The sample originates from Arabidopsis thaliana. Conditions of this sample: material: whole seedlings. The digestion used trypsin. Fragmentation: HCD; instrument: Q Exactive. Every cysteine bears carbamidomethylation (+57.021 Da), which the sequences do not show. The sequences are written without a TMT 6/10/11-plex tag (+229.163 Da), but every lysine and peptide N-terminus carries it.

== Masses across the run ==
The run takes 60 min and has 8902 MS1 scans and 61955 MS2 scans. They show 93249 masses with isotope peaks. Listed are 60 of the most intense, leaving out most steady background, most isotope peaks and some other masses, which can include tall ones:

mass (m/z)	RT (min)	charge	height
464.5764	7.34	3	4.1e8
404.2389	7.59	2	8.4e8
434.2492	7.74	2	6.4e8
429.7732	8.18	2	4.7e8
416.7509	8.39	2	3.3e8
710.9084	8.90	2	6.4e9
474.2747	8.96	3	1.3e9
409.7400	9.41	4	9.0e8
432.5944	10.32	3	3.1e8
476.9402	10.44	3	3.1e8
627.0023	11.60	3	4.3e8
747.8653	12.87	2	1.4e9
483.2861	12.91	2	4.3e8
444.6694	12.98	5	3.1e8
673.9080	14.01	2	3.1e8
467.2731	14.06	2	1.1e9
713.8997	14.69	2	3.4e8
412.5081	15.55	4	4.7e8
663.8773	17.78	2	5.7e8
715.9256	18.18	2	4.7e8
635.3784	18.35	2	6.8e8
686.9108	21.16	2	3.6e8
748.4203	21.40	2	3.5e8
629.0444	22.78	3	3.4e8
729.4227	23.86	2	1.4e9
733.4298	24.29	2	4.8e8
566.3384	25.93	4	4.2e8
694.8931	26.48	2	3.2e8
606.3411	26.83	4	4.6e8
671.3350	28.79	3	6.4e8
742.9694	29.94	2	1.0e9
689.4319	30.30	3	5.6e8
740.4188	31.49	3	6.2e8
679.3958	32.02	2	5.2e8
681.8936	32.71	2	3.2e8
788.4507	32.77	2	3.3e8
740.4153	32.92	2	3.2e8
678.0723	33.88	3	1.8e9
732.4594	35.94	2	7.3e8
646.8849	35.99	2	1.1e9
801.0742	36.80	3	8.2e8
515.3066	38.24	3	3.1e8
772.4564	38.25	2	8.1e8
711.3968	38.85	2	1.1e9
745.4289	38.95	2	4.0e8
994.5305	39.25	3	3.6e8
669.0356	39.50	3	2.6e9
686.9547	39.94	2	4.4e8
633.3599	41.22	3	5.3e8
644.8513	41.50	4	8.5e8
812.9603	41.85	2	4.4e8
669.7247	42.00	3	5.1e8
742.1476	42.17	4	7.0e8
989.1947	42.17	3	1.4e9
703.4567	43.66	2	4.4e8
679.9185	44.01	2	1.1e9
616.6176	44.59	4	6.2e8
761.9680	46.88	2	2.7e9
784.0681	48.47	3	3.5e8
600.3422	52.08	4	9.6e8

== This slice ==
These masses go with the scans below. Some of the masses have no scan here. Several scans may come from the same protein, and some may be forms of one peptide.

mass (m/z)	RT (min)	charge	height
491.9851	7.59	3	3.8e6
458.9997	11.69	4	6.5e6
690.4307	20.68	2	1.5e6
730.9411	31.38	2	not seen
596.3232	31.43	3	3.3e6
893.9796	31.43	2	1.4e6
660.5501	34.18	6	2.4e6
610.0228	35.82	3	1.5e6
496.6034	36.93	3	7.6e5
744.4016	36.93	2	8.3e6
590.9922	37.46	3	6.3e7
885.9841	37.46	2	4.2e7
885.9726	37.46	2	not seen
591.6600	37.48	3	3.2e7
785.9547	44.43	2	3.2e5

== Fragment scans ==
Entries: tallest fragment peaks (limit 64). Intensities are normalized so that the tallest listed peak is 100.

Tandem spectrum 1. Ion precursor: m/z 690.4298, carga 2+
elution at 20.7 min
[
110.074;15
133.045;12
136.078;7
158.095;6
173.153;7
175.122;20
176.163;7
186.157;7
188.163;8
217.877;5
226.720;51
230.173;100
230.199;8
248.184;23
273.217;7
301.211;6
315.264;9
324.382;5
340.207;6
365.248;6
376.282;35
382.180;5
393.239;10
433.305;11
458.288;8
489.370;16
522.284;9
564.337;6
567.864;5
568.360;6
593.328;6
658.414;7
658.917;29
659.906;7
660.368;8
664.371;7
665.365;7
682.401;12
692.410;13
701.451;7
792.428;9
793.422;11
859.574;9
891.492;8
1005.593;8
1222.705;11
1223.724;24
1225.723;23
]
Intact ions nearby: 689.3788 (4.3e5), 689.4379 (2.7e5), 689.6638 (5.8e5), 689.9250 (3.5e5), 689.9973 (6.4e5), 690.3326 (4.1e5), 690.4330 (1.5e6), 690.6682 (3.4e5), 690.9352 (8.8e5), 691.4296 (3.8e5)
Proposed sequence: YEAAQVLK [95%]
From: Endonuclease or glycosyl hydrolase (AN1_LOCUS16600, A0A654FJZ8)
Identified fragments: 136.078 -> imm. Y, 230.173 -> tag ion, 365.248 -> a1, 376.282 -> y1, 393.239 -> b1, 489.370 -> y2, 522.284 -> b2, 593.328 -> b3, 664.371 -> b4, 792.428 -> b5, 891.492 -> b6

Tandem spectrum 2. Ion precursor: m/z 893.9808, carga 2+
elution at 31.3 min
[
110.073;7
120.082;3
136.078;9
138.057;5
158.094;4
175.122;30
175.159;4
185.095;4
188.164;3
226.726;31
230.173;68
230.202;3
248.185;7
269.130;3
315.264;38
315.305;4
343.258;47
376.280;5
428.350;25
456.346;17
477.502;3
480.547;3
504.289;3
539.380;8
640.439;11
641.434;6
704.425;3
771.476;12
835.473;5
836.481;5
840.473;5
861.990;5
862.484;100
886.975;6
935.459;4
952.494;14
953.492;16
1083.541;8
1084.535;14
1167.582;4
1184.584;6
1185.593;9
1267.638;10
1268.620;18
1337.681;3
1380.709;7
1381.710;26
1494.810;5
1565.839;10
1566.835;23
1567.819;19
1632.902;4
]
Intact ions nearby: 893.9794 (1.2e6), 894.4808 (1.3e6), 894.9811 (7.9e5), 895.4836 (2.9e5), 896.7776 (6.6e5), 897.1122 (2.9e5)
Proposed sequence: IIM(+15.99)TMPSYTSLER [99%]
From: Bifunctional L-3-cyanoalanine synthase/cysteine synthase C1, mitochondrial (CYSC1, Q9S757)
Identified fragments: 136.078 -> imm. Y, 158.094 -> y1-NH3, 175.122 -> y1, 230.173 -> tag ion, 315.264 -> a1, 343.258 -> b1, 428.350 -> a2, 456.346 -> b2, 504.289 -> y4, 539.380 -> b3-CH4SO, 640.439 -> b4-CH4SO, 641.434 -> b4-CH4SO isotope, 704.425 -> b4, 771.476 -> b5-CH4SO, 835.473 -> b5, 836.481 -> b5 isotope, 861.990 -> precursor-CH4SO 2+, 935.459 -> y8-NH3, 952.494 -> y8, 953.492 -> y8 isotope, 1083.541 -> y9, 1167.582 -> y10-NH3, 1184.584 -> y10, 1267.638 -> y11-CH4SO, 1380.709 -> y12-CH4SO

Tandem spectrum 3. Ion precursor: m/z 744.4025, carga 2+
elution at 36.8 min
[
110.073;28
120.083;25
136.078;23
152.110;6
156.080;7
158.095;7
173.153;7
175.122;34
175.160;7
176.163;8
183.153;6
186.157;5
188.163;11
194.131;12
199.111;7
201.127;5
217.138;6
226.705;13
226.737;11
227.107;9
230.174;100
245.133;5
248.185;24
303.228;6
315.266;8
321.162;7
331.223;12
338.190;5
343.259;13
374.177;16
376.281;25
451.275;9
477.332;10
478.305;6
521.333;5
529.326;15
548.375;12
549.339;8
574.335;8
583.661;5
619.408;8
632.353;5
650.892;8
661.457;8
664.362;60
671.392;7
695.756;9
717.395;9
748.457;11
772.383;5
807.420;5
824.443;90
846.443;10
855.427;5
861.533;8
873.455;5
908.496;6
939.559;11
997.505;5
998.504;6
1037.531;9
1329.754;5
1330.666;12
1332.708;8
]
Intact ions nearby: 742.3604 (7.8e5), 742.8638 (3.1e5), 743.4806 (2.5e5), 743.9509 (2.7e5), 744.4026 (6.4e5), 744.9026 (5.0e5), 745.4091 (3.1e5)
Proposed sequence: TFADPFEIYR [99%]
From: Anthranilate synthase alpha subunit 2, chloroplastic (ASA2, P32069)
Identified fragments: 120.083 -> imm. F, 136.078 -> imm. Y, 158.095 -> y1-NH3, 175.122 -> y1, 230.174 -> tag ion, 303.228 -> a1, 321.162 -> y2-NH3, 331.223 -> b1, 338.190 -> y2, 374.177 -> int PFE, 451.275 -> y3, 521.333 -> a3, 549.339 -> b3, 664.362 -> b4, 807.420 -> y6-NH3, 824.443 -> y6, 908.496 -> b6, 1037.531 -> b7

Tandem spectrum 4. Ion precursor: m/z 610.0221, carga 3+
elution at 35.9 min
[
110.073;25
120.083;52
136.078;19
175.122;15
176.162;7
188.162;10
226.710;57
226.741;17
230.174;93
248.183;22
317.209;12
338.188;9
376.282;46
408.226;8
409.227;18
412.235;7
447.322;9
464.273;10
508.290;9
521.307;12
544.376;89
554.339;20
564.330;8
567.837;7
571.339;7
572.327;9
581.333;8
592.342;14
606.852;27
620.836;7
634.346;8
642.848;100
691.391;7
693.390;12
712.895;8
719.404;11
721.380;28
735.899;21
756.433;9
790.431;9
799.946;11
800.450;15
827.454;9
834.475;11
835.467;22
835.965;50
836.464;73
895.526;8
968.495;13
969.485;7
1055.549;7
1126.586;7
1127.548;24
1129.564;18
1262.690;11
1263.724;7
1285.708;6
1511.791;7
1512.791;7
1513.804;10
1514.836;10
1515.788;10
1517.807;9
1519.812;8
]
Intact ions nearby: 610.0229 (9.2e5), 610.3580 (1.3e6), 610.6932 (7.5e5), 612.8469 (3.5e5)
Proposed sequence: SFGAELVLTDPAK + a sodium ion in place of a proton (+21.982 Da) (site open) [90%]
From: Bifunctional L-3-cyanoalanine synthase/cysteine synthase C1, mitochondrial (CYSC1, Q9S757)
Identified fragments: 120.083 -> imm. F, 230.174 -> tag ion, 317.209 -> b1, 376.282 -> y1, 447.322 -> y2, 464.273 -> b2, 521.307 -> b3, 544.376 -> y3, 554.339 -> y8 2+, 592.342 -> b4, 693.390 -> a5, 721.380 -> b5, 756.433 -> y12 2+, 834.475 -> b6, 895.526 -> y6

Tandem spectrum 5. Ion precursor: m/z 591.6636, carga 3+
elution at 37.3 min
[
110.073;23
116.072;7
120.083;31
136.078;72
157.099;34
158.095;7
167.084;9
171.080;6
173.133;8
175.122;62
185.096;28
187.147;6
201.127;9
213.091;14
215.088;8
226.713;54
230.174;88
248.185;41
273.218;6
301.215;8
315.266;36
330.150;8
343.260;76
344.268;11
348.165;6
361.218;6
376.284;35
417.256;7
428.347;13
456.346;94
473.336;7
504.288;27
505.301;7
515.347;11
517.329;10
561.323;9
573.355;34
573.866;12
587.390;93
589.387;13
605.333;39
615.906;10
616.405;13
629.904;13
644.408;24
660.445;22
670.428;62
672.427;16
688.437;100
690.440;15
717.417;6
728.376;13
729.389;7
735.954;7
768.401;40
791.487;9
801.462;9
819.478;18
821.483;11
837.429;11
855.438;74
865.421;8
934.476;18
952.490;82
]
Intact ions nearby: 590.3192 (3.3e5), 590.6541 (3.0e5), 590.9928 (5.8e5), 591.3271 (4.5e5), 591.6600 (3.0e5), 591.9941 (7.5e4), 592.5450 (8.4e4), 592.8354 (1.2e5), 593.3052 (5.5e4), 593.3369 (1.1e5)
Proposed sequence: IIMTMPSYTSLER isolated at M+2 [99%]
From: Bifunctional L-3-cyanoalanine synthase/cysteine synthase C1, mitochondrial (CYSC1, Q9S757)
Identified fragments: 136.078 -> imm. Y, 157.099 -> int PS-CO, 158.095 -> y1-NH3, 167.084 -> int PS-H2O, 173.133 -> int SL-CO, 175.122 -> y1, 185.096 -> int PS, 201.127 -> int SL, 230.174 -> tag ion, 315.266 -> a1, 330.150 -> int TMP, 343.260 -> b1, 344.268 -> b1 isotope, 348.165 -> int PSY, 417.256 -> y3, 428.347 -> a2, 456.346 -> b2, 504.288 -> y4, 587.390 -> b3, 605.333 -> y5, 660.445 -> a4, 670.428 -> b4-H2O, 688.437 -> b4, 768.401 -> y6, 791.487 -> a5, 801.462 -> b5-H2O, 819.478 -> b5, 837.429 -> y7-H2O, 855.438 -> y7, 934.476 -> y8-H2O, 952.490 -> y8

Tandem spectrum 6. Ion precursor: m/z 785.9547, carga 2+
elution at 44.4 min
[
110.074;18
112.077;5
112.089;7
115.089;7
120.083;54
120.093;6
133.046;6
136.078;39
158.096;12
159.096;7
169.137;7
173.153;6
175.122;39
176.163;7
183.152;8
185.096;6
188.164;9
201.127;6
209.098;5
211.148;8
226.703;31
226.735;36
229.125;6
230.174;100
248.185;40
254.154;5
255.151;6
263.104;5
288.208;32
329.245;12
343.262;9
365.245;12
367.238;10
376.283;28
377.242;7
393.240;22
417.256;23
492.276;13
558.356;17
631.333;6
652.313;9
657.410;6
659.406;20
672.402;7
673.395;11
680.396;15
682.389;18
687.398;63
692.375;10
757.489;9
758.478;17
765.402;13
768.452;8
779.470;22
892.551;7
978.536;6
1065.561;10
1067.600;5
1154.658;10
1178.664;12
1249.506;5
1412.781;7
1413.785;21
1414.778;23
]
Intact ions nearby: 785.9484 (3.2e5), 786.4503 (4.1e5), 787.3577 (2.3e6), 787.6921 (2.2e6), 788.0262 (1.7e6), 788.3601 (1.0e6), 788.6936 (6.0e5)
Proposed sequence: YLSSVLFDELR [99%]
From: Bifunctional L-3-cyanoalanine synthase/cysteine synthase C1, mitochondrial (CYSC1, Q9S757)
Identified fragments: 112.089 -> imm. R-NH3, 120.083 -> imm. F, 136.078 -> imm. Y, 158.096 -> y1-NH3, 175.122 -> y1, 230.174 -> tag ion, 288.208 -> y2, 365.245 -> a1, 393.240 -> b1, 417.256 -> y3, 680.396 -> b4, 779.470 -> b5, 892.551 -> b6, 978.536 -> y8, 1065.561 -> y9, 1154.658 -> b8, 1178.664 -> y10

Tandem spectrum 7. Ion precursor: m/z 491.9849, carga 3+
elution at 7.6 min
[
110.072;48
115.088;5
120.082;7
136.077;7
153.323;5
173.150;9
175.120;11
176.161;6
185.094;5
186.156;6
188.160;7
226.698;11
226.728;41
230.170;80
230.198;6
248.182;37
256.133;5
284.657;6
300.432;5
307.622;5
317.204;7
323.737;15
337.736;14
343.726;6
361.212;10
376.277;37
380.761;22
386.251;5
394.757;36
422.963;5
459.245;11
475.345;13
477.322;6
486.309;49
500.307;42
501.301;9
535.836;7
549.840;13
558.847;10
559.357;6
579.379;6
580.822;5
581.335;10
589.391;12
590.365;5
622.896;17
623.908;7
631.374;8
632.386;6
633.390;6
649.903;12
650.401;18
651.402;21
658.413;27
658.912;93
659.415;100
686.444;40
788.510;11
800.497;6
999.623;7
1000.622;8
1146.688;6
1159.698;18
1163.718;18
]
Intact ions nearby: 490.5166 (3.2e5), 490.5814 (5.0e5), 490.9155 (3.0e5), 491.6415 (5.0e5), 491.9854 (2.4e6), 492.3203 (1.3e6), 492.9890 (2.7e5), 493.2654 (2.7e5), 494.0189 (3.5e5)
Proposed sequence: SKNPNVK [90%]
From: Bifunctional L-3-cyanoalanine synthase/cysteine synthase C1, mitochondrial (CYSC1, Q9S757)
Identified fragments: 230.170 -> tag ion, 317.204 -> b1, 337.736 -> b2 2+, 343.726 -> y4 2+, 376.277 -> y1, 394.757 -> b3 2+, 475.345 -> y2, 486.309 -> precursor-NH3 3+, 500.307 -> b5 2+, 549.840 -> b6 2+, 579.379 -> y6 2+, 589.391 -> y3, 686.444 -> y4, 788.510 -> b3, 800.497 -> y5

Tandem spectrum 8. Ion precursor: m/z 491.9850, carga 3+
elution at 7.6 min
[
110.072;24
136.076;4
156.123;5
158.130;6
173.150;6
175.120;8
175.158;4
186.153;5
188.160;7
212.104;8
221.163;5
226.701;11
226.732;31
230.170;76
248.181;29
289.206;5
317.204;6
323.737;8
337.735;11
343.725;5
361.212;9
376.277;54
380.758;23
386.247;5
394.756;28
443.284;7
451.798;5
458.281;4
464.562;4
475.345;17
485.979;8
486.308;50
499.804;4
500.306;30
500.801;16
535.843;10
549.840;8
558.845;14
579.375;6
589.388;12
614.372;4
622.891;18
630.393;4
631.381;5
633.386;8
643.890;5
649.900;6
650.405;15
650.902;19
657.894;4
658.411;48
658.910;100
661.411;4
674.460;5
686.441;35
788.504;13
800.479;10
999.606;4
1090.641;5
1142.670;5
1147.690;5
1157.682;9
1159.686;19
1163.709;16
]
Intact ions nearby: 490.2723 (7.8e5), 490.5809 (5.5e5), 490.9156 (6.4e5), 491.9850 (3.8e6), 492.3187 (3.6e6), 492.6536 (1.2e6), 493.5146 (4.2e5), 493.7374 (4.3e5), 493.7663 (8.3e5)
Same precursor as scan 7 and at about the same time. Shared peaks include that scan's b6 2+, y1, y2, y3, y4, y4 2+, y5 and y6 2+.
Proposed sequence: SKNPNVK [90%]
From: Bifunctional L-3-cyanoalanine synthase/cysteine synthase C1, mitochondrial (CYSC1, Q9S757)
Identified fragments: 230.170 -> tag ion, 289.206 -> a1, 317.204 -> b1, 337.735 -> b2 2+, 343.725 -> y4 2+, 376.277 -> y1, 386.247 -> b3-NH3 2+, 394.756 -> b3 2+, 443.284 -> b4 2+, 475.345 -> y2, 485.979 -> precursor-H2O 3+, 486.308 -> precursor-NH3 3+, 500.306 -> b5 2+, 500.801 -> b5 2+ isotope, 549.840 -> b6 2+, 579.375 -> y6 2+, 589.388 -> y3, 674.460 -> b2, 686.441 -> y4, 788.504 -> b3, 800.479 -> y5, 999.606 -> b5

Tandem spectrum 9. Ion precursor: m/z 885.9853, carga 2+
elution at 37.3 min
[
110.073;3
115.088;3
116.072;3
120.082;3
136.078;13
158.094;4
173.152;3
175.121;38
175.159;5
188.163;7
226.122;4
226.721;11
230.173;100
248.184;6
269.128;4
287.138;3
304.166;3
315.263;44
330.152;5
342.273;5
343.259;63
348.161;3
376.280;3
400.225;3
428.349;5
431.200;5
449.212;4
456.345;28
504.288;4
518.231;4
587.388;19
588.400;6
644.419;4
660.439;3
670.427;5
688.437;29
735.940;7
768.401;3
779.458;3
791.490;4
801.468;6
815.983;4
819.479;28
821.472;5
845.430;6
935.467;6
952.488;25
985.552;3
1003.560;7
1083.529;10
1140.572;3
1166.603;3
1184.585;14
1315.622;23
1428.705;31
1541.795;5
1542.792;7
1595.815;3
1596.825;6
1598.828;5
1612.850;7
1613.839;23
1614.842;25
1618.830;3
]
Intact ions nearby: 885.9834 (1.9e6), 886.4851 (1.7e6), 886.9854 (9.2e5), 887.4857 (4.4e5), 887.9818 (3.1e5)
Compared with scan 2, the neutral mass is about 15.99 Da lighter. Recurring here: scan 2's b1, b2, y1, y4, y8, y9 and y10. Shifted by that mass: that scan's b4 to 688.437, b5 to 819.479.
Proposed sequence: IIMTMPSYTSLER [99%]
From: Bifunctional L-3-cyanoalanine synthase/cysteine synthase C1, mitochondrial (CYSC1, Q9S757)
Identified fragments: 136.078 -> imm. Y, 158.094 -> y1-NH3, 175.121 -> y1, 230.173 -> tag ion, 287.138 -> y2-NH3, 304.166 -> y2, 315.263 -> a1, 330.152 -> int TMP, 343.259 -> b1, 348.161 -> int PSY, 400.225 -> y3-NH3, 428.349 -> a2, 449.212 -> int PSYT, 456.345 -> b2, 504.288 -> y4, 587.388 -> b3, 588.400 -> b3 isotope, 660.439 -> a4, 670.427 -> b4-H2O, 688.437 -> b4, 768.401 -> y6, 791.490 -> a5, 801.468 -> b5-H2O, 819.479 -> b5, 935.467 -> y8-NH3, 952.488 -> y8, 985.552 -> b7-H2O, 1003.560 -> b7, 1083.529 -> y9, 1184.585 -> y10, 1315.622 -> y11, 1428.705 -> y12

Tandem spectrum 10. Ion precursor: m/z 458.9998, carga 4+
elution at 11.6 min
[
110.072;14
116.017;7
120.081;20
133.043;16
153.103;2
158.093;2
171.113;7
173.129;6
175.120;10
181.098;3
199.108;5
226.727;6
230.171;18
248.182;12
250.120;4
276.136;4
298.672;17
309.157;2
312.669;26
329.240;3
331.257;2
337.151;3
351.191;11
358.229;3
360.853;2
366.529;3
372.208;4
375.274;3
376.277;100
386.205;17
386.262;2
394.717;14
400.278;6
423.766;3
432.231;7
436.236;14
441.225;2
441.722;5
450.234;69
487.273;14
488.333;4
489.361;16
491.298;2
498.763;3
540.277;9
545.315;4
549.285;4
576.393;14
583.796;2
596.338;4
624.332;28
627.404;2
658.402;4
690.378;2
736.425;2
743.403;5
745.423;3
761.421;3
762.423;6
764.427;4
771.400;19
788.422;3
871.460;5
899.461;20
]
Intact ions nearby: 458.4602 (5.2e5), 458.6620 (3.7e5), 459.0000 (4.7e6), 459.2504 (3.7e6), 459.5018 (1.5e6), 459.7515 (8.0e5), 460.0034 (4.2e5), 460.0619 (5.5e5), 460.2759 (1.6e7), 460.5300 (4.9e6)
Proposed sequence: QEHFQPTCSIK [90%]
From: Bifunctional L-3-cyanoalanine synthase/cysteine synthase C1, mitochondrial (CYSC1, Q9S757)
Identified fragments: 110.072 -> imm. H, 120.081 -> imm. F, 133.043 -> imm. C(cam), 171.113 -> int PT-CO, 181.098 -> int PT-H2O, 199.108 -> int PT, 230.171 -> tag ion, 276.136 -> int FQ, 312.669 -> b3 2+, 358.229 -> b1, 376.277 -> y1, 386.205 -> b4 2+, 441.225 -> b5-H2O 2+, 441.722 -> b5-NH3 2+, 450.234 -> b5 2+, 487.273 -> b2, 489.361 -> y2, 498.763 -> b6 2+, 540.277 -> b7-H2O 2+, 549.285 -> b7 2+, 576.393 -> y3, 596.338 -> a3, 624.332 -> b3, 736.425 -> y4, 743.403 -> a4, 771.400 -> b4, 871.460 -> a5, 899.461 -> b5

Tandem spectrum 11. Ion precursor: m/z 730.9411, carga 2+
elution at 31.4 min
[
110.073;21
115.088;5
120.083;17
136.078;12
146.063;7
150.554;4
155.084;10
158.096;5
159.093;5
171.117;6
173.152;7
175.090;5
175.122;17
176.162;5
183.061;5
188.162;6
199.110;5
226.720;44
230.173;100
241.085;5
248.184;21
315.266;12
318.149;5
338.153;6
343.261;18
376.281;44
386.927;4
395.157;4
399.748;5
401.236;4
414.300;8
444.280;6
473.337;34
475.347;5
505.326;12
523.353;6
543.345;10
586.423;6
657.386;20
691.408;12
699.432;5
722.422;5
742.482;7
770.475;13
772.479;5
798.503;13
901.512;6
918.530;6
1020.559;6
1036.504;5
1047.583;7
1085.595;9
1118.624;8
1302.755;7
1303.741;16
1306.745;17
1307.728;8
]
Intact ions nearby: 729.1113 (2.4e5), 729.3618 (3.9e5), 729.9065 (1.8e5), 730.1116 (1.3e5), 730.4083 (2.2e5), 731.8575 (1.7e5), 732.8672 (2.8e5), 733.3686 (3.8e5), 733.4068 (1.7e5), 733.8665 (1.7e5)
Proposed sequence: LAENLWEK [99%]
From: SKA complex subunit 1 homolog (At3g60660, Q9LZZ7)
Identified fragments: 159.093 -> imm. W, 230.173 -> tag ion, 315.266 -> a1, 343.261 -> b1, 376.281 -> y1, 414.300 -> b2, 505.326 -> y2, 543.345 -> b3, 657.386 -> b4, 691.408 -> y3, 722.422 -> precursor-NH3 2+, 742.482 -> a5, 770.475 -> b5, 901.512 -> y5-NH3, 918.530 -> y5, 1047.583 -> y6, 1085.595 -> b7, 1118.624 -> y7

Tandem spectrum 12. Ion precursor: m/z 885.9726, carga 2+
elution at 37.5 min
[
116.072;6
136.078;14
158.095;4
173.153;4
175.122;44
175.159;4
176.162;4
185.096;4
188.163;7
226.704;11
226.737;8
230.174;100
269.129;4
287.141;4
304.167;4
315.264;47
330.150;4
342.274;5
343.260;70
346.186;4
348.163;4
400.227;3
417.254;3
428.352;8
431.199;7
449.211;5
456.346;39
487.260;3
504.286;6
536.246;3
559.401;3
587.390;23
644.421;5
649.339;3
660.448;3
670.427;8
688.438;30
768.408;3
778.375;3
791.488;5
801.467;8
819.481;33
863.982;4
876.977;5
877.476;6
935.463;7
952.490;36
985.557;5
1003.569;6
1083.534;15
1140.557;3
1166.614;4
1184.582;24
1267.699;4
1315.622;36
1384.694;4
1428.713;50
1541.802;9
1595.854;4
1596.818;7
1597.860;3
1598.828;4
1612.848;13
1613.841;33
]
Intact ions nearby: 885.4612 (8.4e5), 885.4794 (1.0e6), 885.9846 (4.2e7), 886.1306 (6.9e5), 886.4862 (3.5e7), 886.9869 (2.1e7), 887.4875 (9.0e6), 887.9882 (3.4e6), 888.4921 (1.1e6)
The same precursor as scan 9 and at about the same time. Recurring here: scan 9's y2, y4, y6, y8, y9, y10, y11 and y12.
Proposed sequence: IIMTMPSYTSLER [90%]
From: Bifunctional L-3-cyanoalanine synthase/cysteine synthase C1, mitochondrial (CYSC1, Q9S757)
Identified fragments: 136.078 -> imm. Y, 158.095 -> y1-NH3, 175.122 -> y1, 185.096 -> int PS, 230.174 -> tag ion, 287.141 -> y2-NH3, 304.167 -> y2, 315.264 -> a1, 330.150 -> int TMP, 343.260 -> b1, 346.186 -> int IMT, 348.163 -> int PSY, 400.227 -> y3-NH3, 417.254 -> y3, 428.352 -> a2, 449.211 -> int PSYT, 456.346 -> b2, 487.260 -> y4-NH3, 504.286 -> y4, 536.246 -> int PSYTS, 587.390 -> b3, 649.339 -> int PSYTSL, 660.448 -> a4, 670.427 -> b4-H2O, 688.438 -> b4, 768.408 -> y6, 791.488 -> a5, 801.467 -> b5-H2O, 819.481 -> b5, 876.977 -> precursor-H2O 2+, 877.476 -> precursor-NH3 2+, 935.463 -> y8-NH3, 952.490 -> y8, 985.557 -> b7-H2O, 1003.569 -> b7, 1083.534 -> y9, 1184.582 -> y10, 1315.622 -> y11, 1428.713 -> y12

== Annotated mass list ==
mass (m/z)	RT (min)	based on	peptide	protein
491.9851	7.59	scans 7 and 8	SKNPNVK	CYSC1
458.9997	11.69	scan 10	QEHFQPTCSIK	CYSC1
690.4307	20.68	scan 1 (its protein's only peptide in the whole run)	YEAAQVLK	Endonuclease or glycosyl hydrolase (A0A654FJZ8) (rests on one peptide)
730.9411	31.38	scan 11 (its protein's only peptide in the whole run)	LAENLWEK	At3g60660 (rests on one peptide)
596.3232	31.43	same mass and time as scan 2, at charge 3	IIM(+15.99)TMPSYTSLER	CYSC1
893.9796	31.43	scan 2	IIM(+15.99)TMPSYTSLER	CYSC1
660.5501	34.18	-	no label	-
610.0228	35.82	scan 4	SFGAELVLTDPAK with a sodium ion in place of a proton (+21.982 Da); the site is not settled	CYSC1
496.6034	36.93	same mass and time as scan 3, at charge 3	TFADPFEIYR	ASA2
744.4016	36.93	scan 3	TFADPFEIYR	ASA2
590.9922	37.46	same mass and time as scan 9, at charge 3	IIMTMPSYTSLER	CYSC1
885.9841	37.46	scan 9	IIMTMPSYTSLER	CYSC1
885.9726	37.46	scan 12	IIMTMPSYTSLER	CYSC1
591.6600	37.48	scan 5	IIMTMPSYTSLER isolated at M+2	CYSC1
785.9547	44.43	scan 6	YLSSVLFDELR	CYSC1

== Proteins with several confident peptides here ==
- Scans 2, 4, 5, 6, 7, 8, 9, 10 and 12: 5 peptides of Bifunctional L-3-cyanoalanine synthase/cysteine synthase C1, mitochondrial (CYSC1, Q9S757). These scans cover residues 80-90, 137-149, 155-167, 239-245 and 346-356 of its 368 residues.